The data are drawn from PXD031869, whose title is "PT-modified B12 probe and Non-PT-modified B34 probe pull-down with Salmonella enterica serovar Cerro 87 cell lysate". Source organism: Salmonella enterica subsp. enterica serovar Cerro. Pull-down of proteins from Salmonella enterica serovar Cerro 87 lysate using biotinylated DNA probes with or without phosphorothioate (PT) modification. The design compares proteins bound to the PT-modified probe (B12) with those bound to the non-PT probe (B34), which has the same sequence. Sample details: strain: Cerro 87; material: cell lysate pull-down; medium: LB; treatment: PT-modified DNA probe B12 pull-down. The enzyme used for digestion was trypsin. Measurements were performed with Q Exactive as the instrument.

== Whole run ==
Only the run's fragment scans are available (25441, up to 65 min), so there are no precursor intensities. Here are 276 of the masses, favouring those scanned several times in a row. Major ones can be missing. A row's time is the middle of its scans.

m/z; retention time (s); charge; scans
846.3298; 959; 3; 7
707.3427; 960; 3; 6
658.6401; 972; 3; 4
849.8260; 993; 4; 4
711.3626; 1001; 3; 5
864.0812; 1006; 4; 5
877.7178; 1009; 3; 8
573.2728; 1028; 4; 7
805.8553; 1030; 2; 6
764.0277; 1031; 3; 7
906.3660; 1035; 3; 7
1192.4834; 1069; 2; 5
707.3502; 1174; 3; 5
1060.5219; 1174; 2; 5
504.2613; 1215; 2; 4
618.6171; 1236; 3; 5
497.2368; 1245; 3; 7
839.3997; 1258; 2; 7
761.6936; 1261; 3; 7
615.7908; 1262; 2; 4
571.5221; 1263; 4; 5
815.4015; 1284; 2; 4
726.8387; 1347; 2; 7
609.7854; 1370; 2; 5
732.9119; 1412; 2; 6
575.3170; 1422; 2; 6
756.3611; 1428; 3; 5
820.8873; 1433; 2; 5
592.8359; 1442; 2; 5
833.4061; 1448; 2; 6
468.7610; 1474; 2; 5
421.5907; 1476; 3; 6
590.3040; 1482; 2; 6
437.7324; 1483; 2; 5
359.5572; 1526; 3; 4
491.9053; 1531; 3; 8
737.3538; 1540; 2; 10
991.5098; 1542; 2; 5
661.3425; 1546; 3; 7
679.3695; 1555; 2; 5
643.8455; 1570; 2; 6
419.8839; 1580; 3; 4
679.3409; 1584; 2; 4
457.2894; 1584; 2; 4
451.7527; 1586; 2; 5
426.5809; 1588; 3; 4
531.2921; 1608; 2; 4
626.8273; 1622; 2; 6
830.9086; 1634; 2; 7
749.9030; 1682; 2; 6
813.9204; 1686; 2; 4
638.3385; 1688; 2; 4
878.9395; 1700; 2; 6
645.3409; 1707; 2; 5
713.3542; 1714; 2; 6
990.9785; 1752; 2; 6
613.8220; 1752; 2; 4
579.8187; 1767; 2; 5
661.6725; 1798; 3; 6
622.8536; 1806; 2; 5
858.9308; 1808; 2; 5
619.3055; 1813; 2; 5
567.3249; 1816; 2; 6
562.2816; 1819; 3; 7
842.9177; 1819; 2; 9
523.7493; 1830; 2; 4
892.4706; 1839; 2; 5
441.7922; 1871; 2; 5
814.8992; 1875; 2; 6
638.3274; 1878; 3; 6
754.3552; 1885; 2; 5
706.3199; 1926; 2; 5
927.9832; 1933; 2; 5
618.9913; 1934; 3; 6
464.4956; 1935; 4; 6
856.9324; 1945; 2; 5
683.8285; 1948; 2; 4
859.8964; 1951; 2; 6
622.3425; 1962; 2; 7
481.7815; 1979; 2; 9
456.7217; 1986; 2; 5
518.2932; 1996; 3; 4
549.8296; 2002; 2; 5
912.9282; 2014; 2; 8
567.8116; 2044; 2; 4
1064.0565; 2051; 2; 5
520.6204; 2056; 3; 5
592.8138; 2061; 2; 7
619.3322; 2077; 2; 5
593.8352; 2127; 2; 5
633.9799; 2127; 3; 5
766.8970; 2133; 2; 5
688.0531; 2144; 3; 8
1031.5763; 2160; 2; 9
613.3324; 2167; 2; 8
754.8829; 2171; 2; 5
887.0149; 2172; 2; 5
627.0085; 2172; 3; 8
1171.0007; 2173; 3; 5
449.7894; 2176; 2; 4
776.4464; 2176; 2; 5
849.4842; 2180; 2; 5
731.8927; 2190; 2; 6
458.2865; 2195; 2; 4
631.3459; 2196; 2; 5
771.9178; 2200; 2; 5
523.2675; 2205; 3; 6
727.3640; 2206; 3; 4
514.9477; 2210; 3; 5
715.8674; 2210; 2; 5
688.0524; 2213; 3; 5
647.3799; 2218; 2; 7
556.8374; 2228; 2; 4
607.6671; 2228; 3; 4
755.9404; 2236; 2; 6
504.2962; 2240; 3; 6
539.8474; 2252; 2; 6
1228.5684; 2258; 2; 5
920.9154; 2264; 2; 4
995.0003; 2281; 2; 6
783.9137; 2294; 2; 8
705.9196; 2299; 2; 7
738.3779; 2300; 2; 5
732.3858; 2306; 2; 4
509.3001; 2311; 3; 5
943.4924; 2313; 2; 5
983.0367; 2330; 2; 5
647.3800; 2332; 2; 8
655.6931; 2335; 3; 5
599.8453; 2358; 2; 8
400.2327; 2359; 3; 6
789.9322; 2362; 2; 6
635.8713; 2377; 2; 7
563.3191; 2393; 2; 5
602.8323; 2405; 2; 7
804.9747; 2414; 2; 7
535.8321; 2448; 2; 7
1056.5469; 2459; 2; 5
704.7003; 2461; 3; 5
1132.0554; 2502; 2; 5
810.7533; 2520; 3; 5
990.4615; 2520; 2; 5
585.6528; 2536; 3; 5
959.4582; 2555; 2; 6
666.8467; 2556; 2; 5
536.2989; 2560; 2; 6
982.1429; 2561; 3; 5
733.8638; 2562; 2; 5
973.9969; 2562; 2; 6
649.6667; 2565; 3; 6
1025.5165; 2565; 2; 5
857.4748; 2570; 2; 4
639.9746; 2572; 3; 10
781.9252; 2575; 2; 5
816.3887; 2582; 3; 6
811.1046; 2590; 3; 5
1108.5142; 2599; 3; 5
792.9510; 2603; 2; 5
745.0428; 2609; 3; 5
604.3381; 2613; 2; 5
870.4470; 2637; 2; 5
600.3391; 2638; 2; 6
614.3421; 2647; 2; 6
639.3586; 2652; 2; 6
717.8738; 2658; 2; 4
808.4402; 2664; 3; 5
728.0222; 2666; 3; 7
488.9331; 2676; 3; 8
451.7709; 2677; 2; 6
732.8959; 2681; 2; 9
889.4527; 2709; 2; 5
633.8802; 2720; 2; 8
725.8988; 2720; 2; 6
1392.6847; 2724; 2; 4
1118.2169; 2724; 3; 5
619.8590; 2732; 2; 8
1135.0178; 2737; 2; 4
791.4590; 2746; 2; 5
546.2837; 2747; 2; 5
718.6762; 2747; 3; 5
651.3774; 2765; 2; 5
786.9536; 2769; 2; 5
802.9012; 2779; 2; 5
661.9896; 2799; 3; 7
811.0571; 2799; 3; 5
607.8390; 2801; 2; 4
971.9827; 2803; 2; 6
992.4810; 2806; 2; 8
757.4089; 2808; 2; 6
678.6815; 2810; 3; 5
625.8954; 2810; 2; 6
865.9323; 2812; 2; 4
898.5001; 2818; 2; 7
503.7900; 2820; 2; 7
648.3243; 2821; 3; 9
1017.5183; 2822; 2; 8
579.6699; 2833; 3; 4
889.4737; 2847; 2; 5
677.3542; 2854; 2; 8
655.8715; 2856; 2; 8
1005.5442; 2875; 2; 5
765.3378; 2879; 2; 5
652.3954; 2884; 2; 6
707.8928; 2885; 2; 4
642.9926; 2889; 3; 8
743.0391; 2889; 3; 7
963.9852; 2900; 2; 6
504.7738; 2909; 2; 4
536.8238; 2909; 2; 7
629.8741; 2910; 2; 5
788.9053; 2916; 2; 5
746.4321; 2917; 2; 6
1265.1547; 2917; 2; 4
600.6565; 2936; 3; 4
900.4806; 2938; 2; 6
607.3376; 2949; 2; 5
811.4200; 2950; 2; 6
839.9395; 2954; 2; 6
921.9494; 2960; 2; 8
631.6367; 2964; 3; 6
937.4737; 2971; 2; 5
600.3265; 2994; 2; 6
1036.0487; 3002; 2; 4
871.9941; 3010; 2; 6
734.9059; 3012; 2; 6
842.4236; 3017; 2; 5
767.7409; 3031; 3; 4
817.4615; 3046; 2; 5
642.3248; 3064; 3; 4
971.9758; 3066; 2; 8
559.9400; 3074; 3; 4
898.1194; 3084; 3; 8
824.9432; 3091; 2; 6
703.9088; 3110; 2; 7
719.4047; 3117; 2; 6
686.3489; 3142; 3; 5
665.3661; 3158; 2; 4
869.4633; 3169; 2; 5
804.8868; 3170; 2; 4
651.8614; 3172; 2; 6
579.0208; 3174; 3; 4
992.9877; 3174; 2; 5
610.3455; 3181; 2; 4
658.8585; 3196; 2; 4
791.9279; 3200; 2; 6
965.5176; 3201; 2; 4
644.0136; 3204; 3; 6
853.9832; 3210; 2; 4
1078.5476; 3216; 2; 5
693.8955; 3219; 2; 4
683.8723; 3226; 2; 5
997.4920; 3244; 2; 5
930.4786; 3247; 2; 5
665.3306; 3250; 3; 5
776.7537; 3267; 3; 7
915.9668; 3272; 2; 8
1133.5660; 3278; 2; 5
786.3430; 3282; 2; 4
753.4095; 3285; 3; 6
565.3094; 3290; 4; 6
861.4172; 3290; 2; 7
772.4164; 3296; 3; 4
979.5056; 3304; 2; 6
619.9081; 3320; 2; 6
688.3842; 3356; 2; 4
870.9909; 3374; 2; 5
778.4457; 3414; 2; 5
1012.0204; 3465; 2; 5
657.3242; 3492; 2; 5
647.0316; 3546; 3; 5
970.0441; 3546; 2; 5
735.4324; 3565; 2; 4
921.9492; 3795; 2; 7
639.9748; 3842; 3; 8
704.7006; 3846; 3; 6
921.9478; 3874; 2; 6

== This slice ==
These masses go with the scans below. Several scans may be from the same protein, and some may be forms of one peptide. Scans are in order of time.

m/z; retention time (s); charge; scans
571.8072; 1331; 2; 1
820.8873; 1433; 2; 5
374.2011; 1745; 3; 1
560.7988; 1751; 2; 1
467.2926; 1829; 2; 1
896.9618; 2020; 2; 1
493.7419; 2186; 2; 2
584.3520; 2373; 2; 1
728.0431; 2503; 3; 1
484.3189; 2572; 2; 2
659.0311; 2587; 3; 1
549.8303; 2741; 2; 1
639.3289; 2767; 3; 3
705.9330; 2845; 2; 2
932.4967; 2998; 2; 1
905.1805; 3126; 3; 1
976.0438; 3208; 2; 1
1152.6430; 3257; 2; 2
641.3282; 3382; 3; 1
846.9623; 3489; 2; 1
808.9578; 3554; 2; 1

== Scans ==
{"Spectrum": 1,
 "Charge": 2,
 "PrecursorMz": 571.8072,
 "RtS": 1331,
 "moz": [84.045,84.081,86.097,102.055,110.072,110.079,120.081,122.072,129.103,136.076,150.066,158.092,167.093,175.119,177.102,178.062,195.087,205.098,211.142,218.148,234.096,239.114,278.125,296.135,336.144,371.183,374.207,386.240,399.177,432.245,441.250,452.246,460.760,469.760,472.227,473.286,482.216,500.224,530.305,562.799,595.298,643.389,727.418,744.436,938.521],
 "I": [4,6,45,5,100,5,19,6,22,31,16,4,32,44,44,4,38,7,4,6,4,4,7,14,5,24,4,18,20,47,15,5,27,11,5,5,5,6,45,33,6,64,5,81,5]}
Putative peptide: GFGHTLGNALR [99%]
Peak identities: 86.10 is imm(L/I) | 110.07 is imm(H) | 120.08 is imm(F) | 158.09 is y1-NH3 | 167.09 is int GH-CO | 175.12 is y1 | 177.10 is a2 | 195.09 is int GH | 205.10 is b2 | 239.11 is int HT | 278.13 is int GHT-H2O | 296.14 is int GHT | 371.18 is a4 | 399.18 is b4 | 432.25 is y8-H2O²⁺ | 441.25 is y8²⁺ | 460.76 is y9-H2O²⁺ | 469.76 is y9²⁺ | 472.23 is a5 | 473.29 is y4 | 482.22 is b5-H2O | 500.22 is b5 | 530.31 is y5 | 562.80 is precursor-H2O²⁺ | 595.30 is b6-H2O | 643.39 is y6 | 727.42 is y7-NH3 | 744.44 is y7 | 938.52 is y9

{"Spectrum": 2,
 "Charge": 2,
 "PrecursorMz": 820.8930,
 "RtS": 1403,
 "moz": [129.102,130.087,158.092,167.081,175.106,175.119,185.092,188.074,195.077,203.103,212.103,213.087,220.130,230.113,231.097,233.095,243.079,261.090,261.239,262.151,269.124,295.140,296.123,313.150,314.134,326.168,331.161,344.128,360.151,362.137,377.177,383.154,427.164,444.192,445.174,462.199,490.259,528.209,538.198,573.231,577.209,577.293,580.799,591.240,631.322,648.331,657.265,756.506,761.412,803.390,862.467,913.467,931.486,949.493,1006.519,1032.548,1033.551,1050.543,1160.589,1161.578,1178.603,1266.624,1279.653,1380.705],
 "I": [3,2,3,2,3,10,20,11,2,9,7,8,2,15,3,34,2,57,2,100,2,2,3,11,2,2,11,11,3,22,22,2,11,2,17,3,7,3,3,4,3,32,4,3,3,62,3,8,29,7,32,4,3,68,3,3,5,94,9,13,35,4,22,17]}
Putative peptide: METTQTSTIASIDSR [99%]
Source protein: HAAAP family serine/threonine permease (A6E75_07735, A0A2T9QBR7)
Peak identities: 158.09 is y1-NH3 | 175.11 is int TT-CO | 175.12 is y1 | 185.09 is int TT-H2O | 203.10 is int TT | 212.10 is int TQ-H2O | 213.09 is int ET-H2O | 230.11 is int TQ | 231.10 is int ET | 233.10 is a2 | 243.08 is b2-H2O | 261.09 is b2 | 262.15 is y2 | 313.15 is int TTQ-H2O | 331.16 is int TTQ | 344.13 is b3-H2O | 360.15 is y3-NH3 | 362.14 is b3 | 377.18 is y3 | 445.17 is b4-H2O | 490.26 is y4 | 573.23 is b5-H2O | 577.29 is y5 | 580.80 is y11-H2O²⁺ | 591.24 is b5 | 631.32 is y12-H2O²⁺ | 648.33 is y6 | 761.41 is y7 | 862.47 is y8 | 931.49 is y9-H2O | 949.49 is y9 | 1050.54 is y10 | 1160.59 is y11-H2O | 1161.58 is y11-NH3 | 1178.60 is y11 | 1279.65 is y12 | 1380.71 is y13

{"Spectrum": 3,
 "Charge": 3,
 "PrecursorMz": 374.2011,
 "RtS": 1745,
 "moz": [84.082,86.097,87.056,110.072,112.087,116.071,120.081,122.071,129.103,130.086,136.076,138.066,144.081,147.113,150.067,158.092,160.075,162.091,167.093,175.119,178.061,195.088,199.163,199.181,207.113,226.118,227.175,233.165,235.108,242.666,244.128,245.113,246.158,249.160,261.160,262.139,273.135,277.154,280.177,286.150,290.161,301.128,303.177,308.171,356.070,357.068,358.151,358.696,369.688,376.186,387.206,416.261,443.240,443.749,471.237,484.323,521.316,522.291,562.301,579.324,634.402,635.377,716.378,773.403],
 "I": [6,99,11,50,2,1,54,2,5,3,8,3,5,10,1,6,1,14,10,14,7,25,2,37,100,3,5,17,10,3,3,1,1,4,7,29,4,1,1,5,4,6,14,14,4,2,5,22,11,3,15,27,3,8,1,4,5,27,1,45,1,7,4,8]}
Putative peptide: SFLGHYLGAR [99%]
Source protein: HAAAP family serine/threonine permease (A6E75_07735, A0A2T9QBR7)
Peak identities: 86.10 is imm(L/I) | 110.07 is imm(H) | 112.09 is imm(R-NH3) | 120.08 is imm(F) | 136.08 is imm(Y) | 158.09 is y1-NH3 | 167.09 is int GH-CO | 175.12 is y1 | 195.09 is int GH | 207.11 is a2 | 233.17 is int FL-CO | 235.11 is b2 | 246.16 is y2 | 249.16 is int YL-CO | 261.16 is int FL | 273.14 is int HY-CO | 277.15 is int YL | 286.15 is y3-NH3 | 301.13 is int HY | 303.18 is y3 | 308.17 is int LGH | 358.15 is int GHY | 358.70 is y6²⁺ | 387.21 is y7²⁺ | 416.26 is y4 | 443.75 is y8²⁺ | 471.24 is int LGHY | 562.30 is y5-NH3 | 579.32 is y5 | 716.38 is y6 | 773.40 is y7

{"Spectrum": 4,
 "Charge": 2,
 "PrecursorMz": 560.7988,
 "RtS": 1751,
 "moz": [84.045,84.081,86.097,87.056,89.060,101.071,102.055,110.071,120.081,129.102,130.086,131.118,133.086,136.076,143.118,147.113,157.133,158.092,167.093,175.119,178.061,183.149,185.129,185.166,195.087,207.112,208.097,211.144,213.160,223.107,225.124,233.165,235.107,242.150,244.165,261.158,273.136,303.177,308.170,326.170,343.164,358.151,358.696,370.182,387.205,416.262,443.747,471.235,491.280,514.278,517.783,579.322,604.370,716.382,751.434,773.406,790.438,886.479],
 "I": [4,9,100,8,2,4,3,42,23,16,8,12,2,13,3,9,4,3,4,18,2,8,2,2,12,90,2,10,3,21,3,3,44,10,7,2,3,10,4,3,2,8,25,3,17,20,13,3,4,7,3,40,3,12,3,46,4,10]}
The same neutral mass as scan 3, in a different charge state and at about the same time. The peaks in common include scan 3's y3, y4, y5, y6, y6²⁺, y7, y7²⁺ and y8²⁺.
Putative peptide: SFLGHYLGAR [99%]
Source protein: HAAAP family serine/threonine permease (A6E75_07735, A0A2T9QBR7)
Peak identities: 86.10 is imm(L/I) | 110.07 is imm(H) | 120.08 is imm(F) | 136.08 is imm(Y) | 158.09 is y1-NH3 | 167.09 is int GH-CO | 175.12 is y1 | 195.09 is int GH | 207.11 is a2 | 233.17 is int FL-CO | 235.11 is b2 | 242.15 is int LGA | 261.16 is int FL | 303.18 is y3 | 308.17 is int LGH | 358.15 is int GHY | 358.70 is y6²⁺ | 387.21 is y7²⁺ | 416.26 is y4 | 443.75 is y8²⁺ | 471.24 is int LGHY | 579.32 is y5 | 716.38 is y6 | 773.41 is y7 | 886.48 is y8

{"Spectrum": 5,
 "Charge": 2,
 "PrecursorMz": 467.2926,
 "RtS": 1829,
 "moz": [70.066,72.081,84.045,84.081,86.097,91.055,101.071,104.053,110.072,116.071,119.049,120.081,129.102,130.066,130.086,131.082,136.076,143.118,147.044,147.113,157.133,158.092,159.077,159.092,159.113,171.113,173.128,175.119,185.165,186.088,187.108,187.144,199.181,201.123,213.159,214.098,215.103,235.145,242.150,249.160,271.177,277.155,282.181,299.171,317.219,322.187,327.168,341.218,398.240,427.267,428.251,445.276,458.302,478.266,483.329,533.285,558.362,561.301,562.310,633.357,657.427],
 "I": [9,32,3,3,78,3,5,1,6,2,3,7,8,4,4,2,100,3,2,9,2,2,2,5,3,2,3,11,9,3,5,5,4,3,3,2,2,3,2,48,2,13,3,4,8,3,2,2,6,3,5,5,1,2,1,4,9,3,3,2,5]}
Putative peptide: YLVIQGIK [99%]
Source protein: Peptidyl-lysine N-acetyltransferase Pat (pat, Q8ZMX2)
Peak identities: 72.08 is imm(V) | 84.05 is imm(Q-NH3) | 84.08 is imm(K-NH3) | 86.10 is imm(L/I) | 101.07 is imm(Q) | 129.10 is y1-H2O | 130.09 is y1-NH3 | 136.08 is imm(Y) | 143.12 is int GI-CO | 147.11 is y1 | 158.09 is int QG-CO | 171.11 is int GI | 185.17 is int LV-CO | 186.09 is int QG | 213.16 is int LV | 242.15 is int IQ | 249.16 is a2 | 277.16 is b2 | 299.17 is int IQG | 317.22 is y3 | 341.22 is int VIQ | 398.24 is int VIQG | 427.27 is y4-H2O | 428.25 is y4-NH3 | 445.28 is y4 | 558.36 is y5 | 657.43 is y6

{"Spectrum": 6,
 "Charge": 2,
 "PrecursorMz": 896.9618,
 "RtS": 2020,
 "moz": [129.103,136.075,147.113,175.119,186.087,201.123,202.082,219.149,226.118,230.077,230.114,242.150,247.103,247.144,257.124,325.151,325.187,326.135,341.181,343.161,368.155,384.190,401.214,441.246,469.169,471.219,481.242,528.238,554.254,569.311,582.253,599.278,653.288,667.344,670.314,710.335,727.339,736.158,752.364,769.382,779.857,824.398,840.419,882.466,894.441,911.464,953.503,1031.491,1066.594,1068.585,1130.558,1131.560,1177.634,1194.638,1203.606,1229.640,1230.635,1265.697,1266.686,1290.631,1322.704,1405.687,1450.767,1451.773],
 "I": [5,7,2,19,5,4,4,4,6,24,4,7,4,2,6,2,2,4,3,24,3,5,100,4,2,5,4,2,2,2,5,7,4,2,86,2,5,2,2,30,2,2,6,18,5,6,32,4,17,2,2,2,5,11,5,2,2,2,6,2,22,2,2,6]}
Putative peptide: NDLQGAQLAIVPGDPER [99%]
Source protein: Uridine phosphorylase (udp, P0A1F6)
Peak identities: 175.12 is y1 | 186.09 is int QG | 202.08 is a2 | 230.08 is b2 | 242.15 is int LQ | 257.12 is int QGA | 325.15 is b3-H2O | 326.14 is b3-NH3 | 343.16 is b3 | 384.19 is y3-NH3 | 401.21 is y3 | 471.22 is b4 | 528.24 is b5 | 582.25 is b6-NH3 | 599.28 is b6 | 653.29 is y6-NH3 | 670.31 is y6 | 727.34 is b7 | 769.38 is y7 | 840.42 is b8 | 882.47 is y8 | 911.46 is b9 | 953.50 is y9 | 1066.59 is y10 | 1194.64 is y11 | 1322.70 is y13 | 1450.77 is y14

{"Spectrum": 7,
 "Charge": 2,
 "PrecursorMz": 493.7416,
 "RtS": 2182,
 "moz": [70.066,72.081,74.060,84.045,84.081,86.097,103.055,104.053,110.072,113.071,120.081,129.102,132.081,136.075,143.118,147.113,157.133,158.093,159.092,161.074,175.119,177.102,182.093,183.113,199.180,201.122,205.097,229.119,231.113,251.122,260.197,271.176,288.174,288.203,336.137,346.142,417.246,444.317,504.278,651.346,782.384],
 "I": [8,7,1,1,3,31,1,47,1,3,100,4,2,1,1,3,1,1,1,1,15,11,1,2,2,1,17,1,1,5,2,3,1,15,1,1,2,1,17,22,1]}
Putative peptide: FGMFSEIR [99%]
Source protein: Succinylornithine transaminase (astC, Q8ZPV2)
Peak identities: 84.05 is imm(E-H2O) | 86.10 is imm(L/I) | 104.05 is imm(M) | 120.08 is imm(F) | 158.09 is y1-NH3 | 175.12 is y1 | 177.10 is a2 | 205.10 is b2 | 271.18 is y2-NH3 | 288.20 is y2 | 336.14 is b3 | 417.25 is y3 | 504.28 is y4 | 651.35 is y5 | 782.38 is y6

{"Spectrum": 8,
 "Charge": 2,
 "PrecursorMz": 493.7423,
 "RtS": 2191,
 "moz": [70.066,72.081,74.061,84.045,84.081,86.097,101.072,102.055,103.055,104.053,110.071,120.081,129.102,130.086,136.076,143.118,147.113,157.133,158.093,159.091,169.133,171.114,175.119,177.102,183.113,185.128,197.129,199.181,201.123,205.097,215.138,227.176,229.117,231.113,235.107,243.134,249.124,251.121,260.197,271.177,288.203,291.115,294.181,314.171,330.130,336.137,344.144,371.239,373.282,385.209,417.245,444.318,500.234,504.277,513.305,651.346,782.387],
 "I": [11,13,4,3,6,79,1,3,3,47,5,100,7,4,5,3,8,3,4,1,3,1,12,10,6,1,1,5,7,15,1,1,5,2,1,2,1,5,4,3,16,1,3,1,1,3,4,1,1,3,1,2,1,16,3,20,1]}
Same precursor as scan 7 and at about the same time. Shared peaks include that scan's b2, b3, y1, y2, y3, y4, y5 and y6.
Putative peptide: FGMFSEIR [99%]
Source protein: Succinylornithine transaminase (astC, Q8ZPV2)
Peak identities: 84.05 is imm(E-H2O) | 86.10 is imm(L/I) | 102.06 is imm(E) | 104.05 is imm(M) | 120.08 is imm(F) | 158.09 is y1-NH3 | 175.12 is y1 | 177.10 is a2 | 205.10 is b2 | 215.14 is int EI-CO | 235.11 is int FS | 243.13 is int EI | 271.18 is y2-NH3 | 288.20 is y2 | 336.14 is b3 | 417.25 is y3 | 504.28 is y4 | 651.35 is y5 | 782.39 is y6

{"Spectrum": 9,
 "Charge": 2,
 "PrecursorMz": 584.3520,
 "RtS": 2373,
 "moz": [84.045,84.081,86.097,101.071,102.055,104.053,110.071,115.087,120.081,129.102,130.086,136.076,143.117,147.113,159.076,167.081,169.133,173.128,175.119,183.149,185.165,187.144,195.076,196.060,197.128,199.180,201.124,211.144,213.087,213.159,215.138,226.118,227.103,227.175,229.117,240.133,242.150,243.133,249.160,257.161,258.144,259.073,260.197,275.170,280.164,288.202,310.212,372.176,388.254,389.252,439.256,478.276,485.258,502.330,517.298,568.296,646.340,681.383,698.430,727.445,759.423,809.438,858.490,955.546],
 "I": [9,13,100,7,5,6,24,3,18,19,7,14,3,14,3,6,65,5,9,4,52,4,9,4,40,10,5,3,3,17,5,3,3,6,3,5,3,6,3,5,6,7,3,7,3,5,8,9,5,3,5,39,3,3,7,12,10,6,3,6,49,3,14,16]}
Putative peptide: VLPVLEEIQK [50%]; VLPVLEELQK [50%]
Source protein: Catalase-peroxidase (katG, A0A2T9Q552)
Peak identities, assuming the first: 84.05 is imm(E-H2O) | 84.08 is imm(K-NH3) | 86.10 is imm(L/I) | 101.07 is imm(Q) | 102.06 is imm(E) | 129.10 is y1-H2O | 130.09 is y1-NH3 | 147.11 is y1 | 169.13 is int PV-CO | 183.15 is int LP-CO | 185.17 is a2 | 197.13 is int PV | 211.14 is int LP | 213.16 is b2 | 215.14 is int LE-CO | 242.15 is int IQ | 243.13 is int LE | 257.16 is y2-H2O | 258.14 is y2-NH3 | 275.17 is y2 | 310.21 is b3 | 372.18 is int LEE | 388.25 is y3 | 439.26 is int PVLE | 478.28 is y8²⁺ | 485.26 is int LEEI | 517.30 is y4 | 568.30 is int PVLEE | 646.34 is y5 | 681.38 is int PVLEEI | 759.42 is y6 | 858.49 is y7 | 955.55 is y8

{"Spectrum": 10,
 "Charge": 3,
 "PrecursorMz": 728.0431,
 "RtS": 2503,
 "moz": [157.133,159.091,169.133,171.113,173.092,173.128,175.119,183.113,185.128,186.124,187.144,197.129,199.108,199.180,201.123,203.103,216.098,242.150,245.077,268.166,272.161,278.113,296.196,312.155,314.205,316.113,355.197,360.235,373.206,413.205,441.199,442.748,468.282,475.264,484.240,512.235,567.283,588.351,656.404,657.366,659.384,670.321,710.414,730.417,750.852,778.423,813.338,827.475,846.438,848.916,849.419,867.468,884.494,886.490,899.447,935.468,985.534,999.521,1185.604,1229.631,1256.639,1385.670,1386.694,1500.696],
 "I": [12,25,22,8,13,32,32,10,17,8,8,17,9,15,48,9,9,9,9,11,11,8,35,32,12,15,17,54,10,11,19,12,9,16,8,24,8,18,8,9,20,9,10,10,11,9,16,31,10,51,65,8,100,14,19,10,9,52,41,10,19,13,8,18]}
Putative peptide: LSLATPVDEAWDGPAALDGKR [99%]
Source protein: ATP phosphoribosyltransferase (hisG, P00499)
Peak identities: 157.13 is int LA-CO | 159.09 is imm(W) | 169.13 is int PV-CO | 171.11 is int TP-CO | 173.09 is int AT | 173.13 is a2 | 175.12 is y1 | 183.11 is b2-H2O | 185.13 is int LA | 186.12 is int GK | 197.13 is int PV | 199.11 is int TP | 201.12 is b2 | 245.08 is int DE | 272.16 is int SLA | 296.20 is b3-H2O | 312.16 is int PVD | 314.21 is b3 | 316.11 is int DEA | 360.24 is y3 | 373.21 is int SLAT | 413.21 is int TPVD | 441.20 is int PVDE | 442.75 is y9²⁺ | 468.28 is b5-H2O | 475.26 is y4 | 512.24 is int PVDEA | 588.35 is y5 | 659.38 is y6 | 730.42 is y7 | 750.85 is y14²⁺ | 827.48 is y8 | 848.92 is y16²⁺ | 849.42 is y16²⁺ isotope | 867.47 is y9-NH3 | 884.49 is y9 | 899.45 is y17²⁺ | 999.52 is y10 | 1185.60 is y11 | 1256.64 is y12 | 1385.67 is y13 | 1500.70 is y14

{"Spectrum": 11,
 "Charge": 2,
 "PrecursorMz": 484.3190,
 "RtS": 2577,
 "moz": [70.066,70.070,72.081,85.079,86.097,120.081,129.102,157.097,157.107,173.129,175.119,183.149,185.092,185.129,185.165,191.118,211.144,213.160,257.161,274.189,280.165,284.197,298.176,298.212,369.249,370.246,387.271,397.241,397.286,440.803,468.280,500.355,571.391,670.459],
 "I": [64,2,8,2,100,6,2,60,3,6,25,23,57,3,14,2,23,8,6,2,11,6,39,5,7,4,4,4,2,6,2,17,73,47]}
Putative peptide: SPLVALLVR [99%]
Source protein: Proline--tRNA ligase (proS, Q7CR62)
Peak identities: 70.07 is imm(P) | 72.08 is imm(V) | 86.10 is imm(L/I) | 157.10 is a2 | 157.11 is y1-H2O | 175.12 is y1 | 183.15 is int PL-CO | 185.09 is b2 | 185.13 is int AL | 185.17 is int LV-CO | 211.14 is int PL | 213.16 is int LV | 257.16 is y2-NH3 | 274.19 is y2 | 280.17 is b3-H2O | 284.20 is int LVA | 298.18 is b3 | 298.21 is int ALL | 369.25 is a4 | 370.25 is y3-NH3 | 387.27 is y3 | 397.24 is b4 | 440.80 is y8²⁺ | 468.28 is b5 | 500.36 is y4 | 571.39 is y5 | 670.46 is y6

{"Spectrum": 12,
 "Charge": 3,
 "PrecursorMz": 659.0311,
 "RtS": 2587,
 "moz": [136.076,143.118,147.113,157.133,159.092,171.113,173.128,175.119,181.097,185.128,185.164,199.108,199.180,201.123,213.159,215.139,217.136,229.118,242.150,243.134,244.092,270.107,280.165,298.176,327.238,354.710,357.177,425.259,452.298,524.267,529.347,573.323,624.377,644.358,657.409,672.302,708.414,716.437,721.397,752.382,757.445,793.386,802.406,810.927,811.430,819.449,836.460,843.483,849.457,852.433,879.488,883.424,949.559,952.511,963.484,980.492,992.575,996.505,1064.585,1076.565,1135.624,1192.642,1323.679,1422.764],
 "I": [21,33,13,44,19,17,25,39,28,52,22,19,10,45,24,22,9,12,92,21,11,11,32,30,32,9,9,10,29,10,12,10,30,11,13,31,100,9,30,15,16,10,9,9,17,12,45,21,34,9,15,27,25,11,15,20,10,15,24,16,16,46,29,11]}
Putative peptide: ALGIPTVMGADIQPSVLHR [99%]
Source protein: Phosphoenolpyruvate-dependent phosphotransferase system (ptsP, P37178)
Peak identities: 157.13 is a2 | 175.12 is y1 | 185.13 is b2 | 242.15 is b3 | 244.09 is int GAD | 280.17 is int PTV-H2O | 298.18 is int PTV | 354.71 is y6²⁺ | 357.18 is int DIQ | 425.26 is y3 | 708.41 is y6 | 802.41 is y15-NH3²⁺ | 810.93 is y15²⁺ | 811.43 is y15²⁺ isotope | 819.45 is y7-NH3 | 949.56 is y8 | 952.51 is y18²⁺ | 1064.59 is y9 | 1135.62 is y10 | 1192.64 is y11 | 1323.68 is y12 | 1422.76 is y13

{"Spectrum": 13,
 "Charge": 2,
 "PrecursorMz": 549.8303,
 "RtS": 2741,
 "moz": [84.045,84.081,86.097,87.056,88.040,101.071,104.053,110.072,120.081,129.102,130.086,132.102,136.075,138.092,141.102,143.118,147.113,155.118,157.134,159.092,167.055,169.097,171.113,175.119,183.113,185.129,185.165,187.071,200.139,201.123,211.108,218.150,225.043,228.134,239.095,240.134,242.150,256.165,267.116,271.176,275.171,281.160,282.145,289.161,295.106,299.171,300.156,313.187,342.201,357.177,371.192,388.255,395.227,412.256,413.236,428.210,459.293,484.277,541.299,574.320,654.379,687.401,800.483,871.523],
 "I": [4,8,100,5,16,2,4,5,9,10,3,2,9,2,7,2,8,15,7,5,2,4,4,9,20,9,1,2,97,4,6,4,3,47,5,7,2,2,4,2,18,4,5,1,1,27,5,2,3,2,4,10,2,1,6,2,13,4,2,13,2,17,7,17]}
Putative peptide: NLALLDALGAK [99%]
Source protein: Peptidyl-lysine N-acetyltransferase Pat (pat, Q8ZMX2)
Peak identities: 84.08 is imm(K-NH3) | 86.10 is imm(L/I) | 87.06 is a1 | 88.04 is imm(D) | 129.10 is y1-H2O | 130.09 is y1-NH3 | 143.12 is int LG-CO | 147.11 is y1 | 157.13 is int LA-CO | 171.11 is int LG | 185.13 is int LA | 187.07 is int DA | 200.14 is a2 | 201.12 is y2-NH3 | 211.11 is b2-NH3 | 218.15 is y2 | 228.13 is b2 | 242.15 is int ALG | 271.18 is a3 | 275.17 is y3 | 281.16 is b3-H2O | 282.15 is b3-NH3 | 299.17 is b3 | 300.16 is int LDA | 313.19 is int ALGA | 342.20 is int LLD | 357.18 is int DALG | 388.26 is y4 | 395.23 is b4-NH3 | 412.26 is b4 | 413.24 is int ALLD | 459.29 is y5 | 574.32 is y6 | 687.40 is y7 | 800.48 is y8 | 871.52 is y9

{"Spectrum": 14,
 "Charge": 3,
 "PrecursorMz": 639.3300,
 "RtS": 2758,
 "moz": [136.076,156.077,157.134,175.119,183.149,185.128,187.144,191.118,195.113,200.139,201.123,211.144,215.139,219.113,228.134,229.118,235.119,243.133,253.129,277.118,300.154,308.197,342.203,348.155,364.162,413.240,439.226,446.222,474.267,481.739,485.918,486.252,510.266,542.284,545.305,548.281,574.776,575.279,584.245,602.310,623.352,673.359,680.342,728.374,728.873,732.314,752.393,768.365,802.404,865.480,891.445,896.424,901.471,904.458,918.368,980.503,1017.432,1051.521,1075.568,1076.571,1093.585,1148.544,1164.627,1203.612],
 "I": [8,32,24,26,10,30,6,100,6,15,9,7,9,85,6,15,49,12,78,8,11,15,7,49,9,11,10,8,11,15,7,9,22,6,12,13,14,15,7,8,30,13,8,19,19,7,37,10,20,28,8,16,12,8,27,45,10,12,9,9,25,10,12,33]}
Putative peptide: unknown

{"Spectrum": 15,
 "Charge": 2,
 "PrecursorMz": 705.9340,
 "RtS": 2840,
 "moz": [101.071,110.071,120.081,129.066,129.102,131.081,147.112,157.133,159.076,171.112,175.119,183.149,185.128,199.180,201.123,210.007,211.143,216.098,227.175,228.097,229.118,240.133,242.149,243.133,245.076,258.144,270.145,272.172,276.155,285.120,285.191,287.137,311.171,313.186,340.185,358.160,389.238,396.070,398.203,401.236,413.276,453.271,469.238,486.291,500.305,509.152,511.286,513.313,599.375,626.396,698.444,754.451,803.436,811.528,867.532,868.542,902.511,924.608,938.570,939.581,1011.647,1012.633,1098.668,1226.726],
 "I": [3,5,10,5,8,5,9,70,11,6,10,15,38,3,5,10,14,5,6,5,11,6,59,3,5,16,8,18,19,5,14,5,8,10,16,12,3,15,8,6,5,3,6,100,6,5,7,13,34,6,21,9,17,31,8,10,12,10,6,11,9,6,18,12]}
Putative peptide: ALGASSILVLPIEK [99%]
Source protein: ATP phosphoribosyltransferase (hisG, P00499)
Peak identities: 101.07 is int GA-CO | 129.07 is int GA | 129.10 is y1-H2O | 131.08 is int AS-CO | 147.11 is y1 | 157.13 is a2 | 159.08 is int AS | 171.11 is int LG | 183.15 is int LP-CO | 185.13 is b2 | 199.18 is int IL-CO | 201.12 is int SI | 211.14 is int LP | 216.10 is int GAS | 227.18 is int IL | 242.15 is b3 | 243.13 is int IE | 258.14 is y2-H2O | 276.16 is y2 | 285.19 is a4 | 313.19 is b4 | 340.19 is int PIE | 389.24 is y3 | 401.24 is int SSIL | 413.28 is int SILV | 453.27 is int LPIE | 469.24 is b6-H2O | 486.29 is y4 | 599.38 is y5 | 698.44 is y6 | 811.53 is y7 | 924.61 is y8 | 1011.65 is y9 | 1098.67 is y10 | 1226.73 is y12

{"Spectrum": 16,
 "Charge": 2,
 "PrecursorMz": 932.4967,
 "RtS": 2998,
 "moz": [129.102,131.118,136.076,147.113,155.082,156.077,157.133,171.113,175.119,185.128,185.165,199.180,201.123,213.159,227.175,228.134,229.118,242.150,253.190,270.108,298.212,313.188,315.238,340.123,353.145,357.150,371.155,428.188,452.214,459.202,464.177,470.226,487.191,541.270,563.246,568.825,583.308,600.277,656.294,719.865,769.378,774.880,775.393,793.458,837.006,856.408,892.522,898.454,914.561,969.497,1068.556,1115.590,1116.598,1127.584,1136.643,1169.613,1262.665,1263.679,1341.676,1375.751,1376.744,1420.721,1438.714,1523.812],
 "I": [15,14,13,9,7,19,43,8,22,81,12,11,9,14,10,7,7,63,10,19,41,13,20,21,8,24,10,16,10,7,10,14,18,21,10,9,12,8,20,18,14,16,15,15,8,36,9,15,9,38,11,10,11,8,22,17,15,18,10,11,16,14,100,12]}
Putative peptide: no peptide assigned

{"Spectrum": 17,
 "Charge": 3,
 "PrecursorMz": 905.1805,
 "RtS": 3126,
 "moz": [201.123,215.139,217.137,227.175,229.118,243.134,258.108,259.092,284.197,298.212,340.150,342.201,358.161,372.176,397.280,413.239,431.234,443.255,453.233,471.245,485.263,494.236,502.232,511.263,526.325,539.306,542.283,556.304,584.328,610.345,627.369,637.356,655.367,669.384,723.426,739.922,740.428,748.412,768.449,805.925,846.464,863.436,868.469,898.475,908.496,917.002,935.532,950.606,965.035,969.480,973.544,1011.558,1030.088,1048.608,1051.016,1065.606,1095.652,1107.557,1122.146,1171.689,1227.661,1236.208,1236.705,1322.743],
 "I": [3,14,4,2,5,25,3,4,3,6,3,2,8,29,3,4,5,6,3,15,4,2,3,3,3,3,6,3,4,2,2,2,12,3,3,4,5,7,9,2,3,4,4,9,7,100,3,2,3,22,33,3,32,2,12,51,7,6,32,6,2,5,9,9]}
Putative peptide: LEEVIALLPGAERPTILPLAGEQQR [99%]
Source protein: ATP phosphoribosyltransferase (hisG, P00499)
Peak identities: 201.12 is int EV-CO | 215.14 is a2 | 227.18 is int LL | 229.12 is int EV | 243.13 is b2 | 258.11 is int EQ | 259.09 is int EE | 284.20 is int VIA | 298.21 is int IAL | 340.15 is int EEV-H2O | 342.20 is int EVI | 358.16 is int EEV | 372.18 is b3 | 397.28 is int VIAL | 413.24 is int EVIA | 431.23 is y3 | 453.23 is b4-H2O | 471.25 is b4 | 511.26 is int PGAER | 584.33 is b5 | 627.37 is a6 | 637.36 is b6-H2O | 655.37 is b6 | 739.92 is y13²⁺ | 740.43 is y13²⁺ isotope | 768.45 is b7 | 868.47 is y16²⁺ | 898.48 is y8 | 908.50 is y17-NH3²⁺ | 917.00 is y17²⁺ | 965.04 is y18-NH3²⁺ | 973.54 is y18²⁺ | 1011.56 is y9 | 1030.09 is y19²⁺ | 1065.61 is y20²⁺ | 1122.15 is y21²⁺ | 1171.69 is y22²⁺ | 1236.21 is y23²⁺ | 1236.71 is y23²⁺ isotope | 1322.74 is y12

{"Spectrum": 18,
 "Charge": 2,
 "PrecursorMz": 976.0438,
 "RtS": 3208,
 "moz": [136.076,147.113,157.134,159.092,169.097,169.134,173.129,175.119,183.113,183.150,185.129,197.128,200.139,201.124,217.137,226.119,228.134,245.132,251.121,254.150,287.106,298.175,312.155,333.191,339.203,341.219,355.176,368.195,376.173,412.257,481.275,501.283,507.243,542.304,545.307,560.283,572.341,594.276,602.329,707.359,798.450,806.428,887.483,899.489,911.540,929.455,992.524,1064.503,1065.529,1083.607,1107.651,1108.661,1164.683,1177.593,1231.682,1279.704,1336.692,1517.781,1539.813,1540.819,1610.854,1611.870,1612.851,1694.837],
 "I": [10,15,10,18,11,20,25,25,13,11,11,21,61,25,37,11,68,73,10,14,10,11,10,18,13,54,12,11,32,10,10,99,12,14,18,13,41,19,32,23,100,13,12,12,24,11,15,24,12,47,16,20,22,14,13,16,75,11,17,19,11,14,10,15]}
Putative peptide: NLLAGGFNGPVLPVTPAWK [99%]
Source protein: Peptidyl-lysine N-acetyltransferase Pat (pat, Q8ZMX2)
Peak identities: 147.11 is y1 | 159.09 is imm(W) | 200.14 is a2 | 228.13 is b2 | 254.15 is int GPV | 298.18 is int PVT | 333.19 is y2 | 341.22 is b3 | 355.18 is int PAW | 368.20 is int NGPV | 412.26 is b4 | 501.28 is y4 | 602.33 is y5 | 798.45 is y7 | 911.54 is y8 | 1107.65 is y10 | 1108.66 is y10 isotope | 1164.68 is y11 | 1539.81 is y15 | 1540.82 is y15 isotope | 1610.85 is y16 | 1611.87 is y16 isotope

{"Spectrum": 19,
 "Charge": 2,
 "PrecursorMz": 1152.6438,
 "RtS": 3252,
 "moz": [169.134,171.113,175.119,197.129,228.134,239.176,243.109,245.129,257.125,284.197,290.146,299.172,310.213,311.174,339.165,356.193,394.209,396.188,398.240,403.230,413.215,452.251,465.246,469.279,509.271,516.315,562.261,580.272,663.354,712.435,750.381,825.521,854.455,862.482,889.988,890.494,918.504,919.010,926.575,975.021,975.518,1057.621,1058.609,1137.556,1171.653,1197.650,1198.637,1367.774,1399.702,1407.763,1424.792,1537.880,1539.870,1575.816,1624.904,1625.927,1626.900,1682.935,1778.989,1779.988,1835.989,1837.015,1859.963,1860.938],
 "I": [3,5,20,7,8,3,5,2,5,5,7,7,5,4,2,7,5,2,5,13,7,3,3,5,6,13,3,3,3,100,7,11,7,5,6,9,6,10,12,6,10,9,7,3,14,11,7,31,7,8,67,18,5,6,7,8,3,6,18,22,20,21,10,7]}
Putative peptide: AVINAGPGSLGPVNMTIPVIIDR [99%]
Source protein: a variant or close relative of Proline--tRNA ligase (proS, Q7CR62)
Peak identities: 169.13 is int PV-CO | 171.11 is b2 | 175.12 is y1 | 197.13 is int PV | 228.13 is int IN | 243.11 is int NAG | 284.20 is b3 | 290.15 is y2 | 299.17 is int INA | 310.21 is int IPV | 311.17 is int PVN | 356.19 is int INAG | 398.24 is b4 | 403.23 is y3 | 452.25 is b5-NH3 | 469.28 is b5 | 509.27 is b6-NH3 | 516.32 is y4 | 663.35 is b8-NH3 | 712.44 is y6 | 750.38 is b9-NH3 | 825.52 is y7 | 862.48 is b10-H2O | 889.99 is y17²⁺ | 890.49 is y17²⁺ isotope | 918.50 is y18²⁺ | 919.01 is y18²⁺ isotope | 926.58 is y8 | 1171.65 is y10 | 1367.77 is y12 | 1407.76 is y13-NH3 | 1424.79 is y13 | 1537.88 is y14 | 1575.82 is b17-NH3 | 1624.90 is y15 | 1778.99 is y17 | 1779.99 is y17 isotope | 1835.99 is y18

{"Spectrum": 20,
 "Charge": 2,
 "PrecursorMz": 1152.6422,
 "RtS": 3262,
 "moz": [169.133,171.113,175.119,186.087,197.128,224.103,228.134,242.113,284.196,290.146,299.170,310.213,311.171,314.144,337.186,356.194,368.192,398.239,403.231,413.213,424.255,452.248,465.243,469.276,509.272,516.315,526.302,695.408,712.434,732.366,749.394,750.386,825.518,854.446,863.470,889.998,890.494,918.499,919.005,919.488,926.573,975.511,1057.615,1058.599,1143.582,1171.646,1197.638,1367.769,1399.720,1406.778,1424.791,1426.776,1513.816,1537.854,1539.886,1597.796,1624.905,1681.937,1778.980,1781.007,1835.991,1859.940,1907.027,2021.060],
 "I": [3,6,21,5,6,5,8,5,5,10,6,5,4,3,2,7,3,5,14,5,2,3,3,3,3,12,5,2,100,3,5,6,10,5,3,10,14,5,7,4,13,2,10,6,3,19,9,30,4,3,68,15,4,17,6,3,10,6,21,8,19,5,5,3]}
The same precursor as scan 19 and at about the same time. Shared peaks include scan 19's y12, y13, y14, y15, y17, y17²⁺, y18 and y18²⁺.
Putative peptide: AVINAGPGSLGPVNMTIPVIIDR [99%]
Source protein: a variant or close relative of Proline--tRNA ligase (proS, Q7CR62)
Peak identities: 169.13 is int PV-CO | 171.11 is b2 | 175.12 is y1 | 186.09 is int NA | 197.13 is int PV | 224.10 is int PGS-H2O | 228.13 is int IN | 242.11 is int PGS | 284.20 is b3 | 290.15 is y2 | 299.17 is int INA | 310.21 is int IPV | 311.17 is int PVN | 356.19 is int INAG | 368.19 is int GPVN | 398.24 is b4 | 403.23 is y3 | 452.25 is b5-NH3 | 469.28 is b5 | 509.27 is b6-NH3 | 516.32 is y4 | 526.30 is b6 | 695.41 is y6-NH3 | 712.43 is y6 | 749.39 is b9-H2O | 750.39 is b9-NH3 | 825.52 is y7 | 863.47 is b10-NH3 | 890.00 is y17²⁺ | 890.49 is y17²⁺ isotope | 918.50 is y18²⁺ | 919.01 is y18²⁺ isotope | 919.49 is b11-H2O | 926.57 is y8 | 1057.62 is y9 | 1058.60 is y21-H2O²⁺ | 1171.65 is y10 | 1367.77 is y12 | 1406.78 is y13-H2O | 1424.79 is y13 | 1537.85 is y14 | 1624.91 is y15 | 1681.94 is y16 | 1778.98 is y17 | 1835.99 is y18 | 1907.03 is y19 | 2021.06 is y20

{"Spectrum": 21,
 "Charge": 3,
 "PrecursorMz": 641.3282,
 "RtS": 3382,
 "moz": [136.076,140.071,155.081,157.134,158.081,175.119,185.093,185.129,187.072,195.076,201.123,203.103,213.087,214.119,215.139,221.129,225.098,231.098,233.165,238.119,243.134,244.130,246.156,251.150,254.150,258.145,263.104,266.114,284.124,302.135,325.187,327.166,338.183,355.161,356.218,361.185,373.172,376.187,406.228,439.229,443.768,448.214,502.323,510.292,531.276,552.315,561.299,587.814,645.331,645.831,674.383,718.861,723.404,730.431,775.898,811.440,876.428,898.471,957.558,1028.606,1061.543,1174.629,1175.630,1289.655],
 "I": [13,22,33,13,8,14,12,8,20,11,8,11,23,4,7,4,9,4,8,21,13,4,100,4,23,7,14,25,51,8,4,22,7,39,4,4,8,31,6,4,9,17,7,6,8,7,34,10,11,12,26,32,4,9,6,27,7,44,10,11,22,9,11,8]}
Putative peptide: ETAAIFDLYSHLLSDAR [99%]
Source protein: Phosphoenolpyruvate-dependent phosphotransferase system (ptsP, P37178)
Peak identities: 136.08 is imm(Y) | 157.13 is int AI-CO | 175.12 is y1 | 185.13 is int AI | 187.07 is int DA | 201.12 is int LS | 203.10 is a2 | 213.09 is b2-H2O | 225.10 is int SH | 231.10 is b2 | 244.13 is int TAA | 246.16 is y2 | 251.15 is int HL | 263.10 is int FD | 284.12 is b3-H2O | 302.14 is b3 | 338.18 is int SHL | 355.16 is b4-H2O | 361.19 is y3 | 373.17 is b4 | 376.19 is int IFD | 406.23 is y7²⁺ | 448.21 is y4 | 531.28 is y9²⁺ | 561.30 is y5 | 587.81 is y10²⁺ | 645.33 is y11²⁺ | 645.83 is y11²⁺ isotope | 674.38 is y6 | 718.86 is y12²⁺ | 811.44 is y7 | 898.47 is y8 | 1061.54 is y9 | 1174.63 is y10 | 1175.63 is y10 isotope | 1289.66 is y11

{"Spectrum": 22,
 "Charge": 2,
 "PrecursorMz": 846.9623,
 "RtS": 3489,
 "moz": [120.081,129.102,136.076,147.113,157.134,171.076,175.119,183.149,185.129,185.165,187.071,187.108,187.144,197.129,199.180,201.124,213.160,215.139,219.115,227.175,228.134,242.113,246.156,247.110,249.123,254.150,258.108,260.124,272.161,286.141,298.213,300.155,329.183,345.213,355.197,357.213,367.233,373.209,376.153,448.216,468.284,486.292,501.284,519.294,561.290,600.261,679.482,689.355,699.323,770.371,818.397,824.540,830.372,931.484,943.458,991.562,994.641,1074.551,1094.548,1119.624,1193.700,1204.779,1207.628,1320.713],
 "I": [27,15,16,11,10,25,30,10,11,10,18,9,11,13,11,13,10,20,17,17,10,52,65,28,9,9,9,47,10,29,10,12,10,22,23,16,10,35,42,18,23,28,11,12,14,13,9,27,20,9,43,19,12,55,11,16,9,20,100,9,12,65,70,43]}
Putative peptide: TSAILLYLEQLSDAR [99%]
Source protein: Peptidyl-lysine N-acetyltransferase Pat (pat, Q8ZMX2)
Peak identities: 136.08 is imm(Y) | 157.13 is int AI-CO | 171.08 is b2-H2O | 175.12 is y1 | 185.13 is int AI | 187.07 is int DA | 199.18 is int IL-CO | 201.12 is int LS | 227.18 is int IL | 242.11 is b3-H2O | 246.16 is y2 | 254.15 is int SAI-H2O | 258.11 is int EQ | 260.12 is b3 | 272.16 is int SAI | 298.21 is int AIL | 329.18 is int QLS | 345.21 is a4 | 355.20 is b4-H2O | 373.21 is b4 | 448.22 is y4 | 468.28 is b5-H2O | 486.29 is b5 | 689.36 is y6 | 818.40 is y7 | 931.48 is y8 | 1094.55 is y9 | 1207.63 is y10 | 1320.71 is y11

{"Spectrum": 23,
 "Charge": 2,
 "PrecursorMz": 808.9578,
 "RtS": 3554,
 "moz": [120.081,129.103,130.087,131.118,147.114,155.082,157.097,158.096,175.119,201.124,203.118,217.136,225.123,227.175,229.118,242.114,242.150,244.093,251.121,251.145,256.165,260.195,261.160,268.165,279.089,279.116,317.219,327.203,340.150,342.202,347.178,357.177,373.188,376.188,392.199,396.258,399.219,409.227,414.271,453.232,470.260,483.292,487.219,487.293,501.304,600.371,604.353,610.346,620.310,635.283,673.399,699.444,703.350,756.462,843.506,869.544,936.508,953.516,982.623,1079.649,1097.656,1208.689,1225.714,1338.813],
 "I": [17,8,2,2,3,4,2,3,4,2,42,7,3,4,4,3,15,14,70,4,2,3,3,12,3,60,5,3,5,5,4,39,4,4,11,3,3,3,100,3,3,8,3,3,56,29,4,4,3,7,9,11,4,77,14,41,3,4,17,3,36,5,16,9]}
Putative peptide: FMLQDLLGVVSPGLK [99%]
Source protein: Carbon starvation protein CstA (cstA, A0A2T9QA34)
Peak identities: 120.08 is imm(F) | 129.10 is y1-H2O | 130.09 is y1-NH3 | 147.11 is y1 | 155.08 is int PG | 157.10 is int GV | 201.12 is int DL-CO | 227.18 is int LL | 229.12 is int DL | 242.11 is int SPG | 242.15 is int LQ | 244.09 is int QD | 251.12 is a2 | 256.17 is int GVV | 260.20 is y2 | 268.17 is int PGL | 279.12 is b2 | 317.22 is y3 | 342.20 is int DLL | 357.18 is int LQD | 373.19 is int MLQ | 392.20 is b3 | 396.26 is y4-H2O | 414.27 is y4 | 470.26 is int LQDL | 483.29 is y5-H2O | 501.30 is y5 | 600.37 is y6 | 604.35 is y12-H2O²⁺ | 635.28 is b5 | 699.44 is y7 | 756.46 is y8 | 869.54 is y9 | 982.62 is y10 | 1079.65 is y11-H2O | 1097.66 is y11 | 1208.69 is y12-NH3 | 1225.71 is y12 | 1338.81 is y13

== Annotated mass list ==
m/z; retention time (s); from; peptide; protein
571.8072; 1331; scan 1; GFGHTLGNALR; -
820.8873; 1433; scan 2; METTQTSTIASIDSR; HAAAP family serine/threonine permease (A0A2T9QBR7)
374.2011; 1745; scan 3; SFLGHYLGAR; HAAAP family serine/threonine permease (A0A2T9QBR7)
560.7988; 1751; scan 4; SFLGHYLGAR; HAAAP family serine/threonine permease (A0A2T9QBR7)
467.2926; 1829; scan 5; YLVIQGIK; pat
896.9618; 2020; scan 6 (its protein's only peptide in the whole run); NDLQGAQLAIVPGDPER; udp (rests on one peptide)
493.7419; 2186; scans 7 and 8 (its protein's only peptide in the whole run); FGMFSEIR; astC (rests on one peptide)
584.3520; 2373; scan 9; VLPVLEEIQK (I or L uncertain); katG
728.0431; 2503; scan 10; LSLATPVDEAWDGPAALDGKR; hisG
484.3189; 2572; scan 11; SPLVALLVR; proS
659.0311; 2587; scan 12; ALGIPTVMGADIQPSVLHR; ptsP
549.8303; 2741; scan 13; NLALLDALGAK; pat
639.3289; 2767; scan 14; unknown; -
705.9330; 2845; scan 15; ALGASSILVLPIEK; hisG
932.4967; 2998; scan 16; unknown; -
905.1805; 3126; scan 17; LEEVIALLPGAERPTILPLAGEQQR; hisG
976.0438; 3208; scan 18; NLLAGGFNGPVLPVTPAWK; pat
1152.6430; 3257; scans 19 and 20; AVINAGPGSLGPVNMTIPVIIDR; a variant or close relative of proS
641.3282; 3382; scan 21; ETAAIFDLYSHLLSDAR; ptsP
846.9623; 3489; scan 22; TSAILLYLEQLSDAR; pat
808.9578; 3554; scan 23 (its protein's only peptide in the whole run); FMLQDLLGVVSPGLK; cstA (rests on one peptide)

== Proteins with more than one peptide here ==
- Scans 2, 3 and 4: 2 peptides of HAAAP family serine/threonine permease (A6E75_07735, A0A2T9QBR7). These scans cover residues 1-15 and 316-325 of its 429 residues.
- Scans 5, 13, 18 and 22: 4 peptides of Peptidyl-lysine N-acetyltransferase Pat (pat, Q8ZMX2). These scans cover residues 34-52, 82-92, 201-215 and 628-635 of its 886 residues.
- Scans 10, 15 and 17: 3 peptides of ATP phosphoribosyltransferase (hisG, P00499). These scans cover residues 106-126, 238-262 and 283-296 of its 299 residues.
- Scans 11, 19 and 20: 2 peptides of Proline--tRNA ligase (proS, Q7CR62) or of its close relatives.
- Scans 12 and 21: 2 peptides of Phosphoenolpyruvate-dependent phosphotransferase system (ptsP, P37178). These scans cover residues 237-253 and 363-381 of its 748 residues.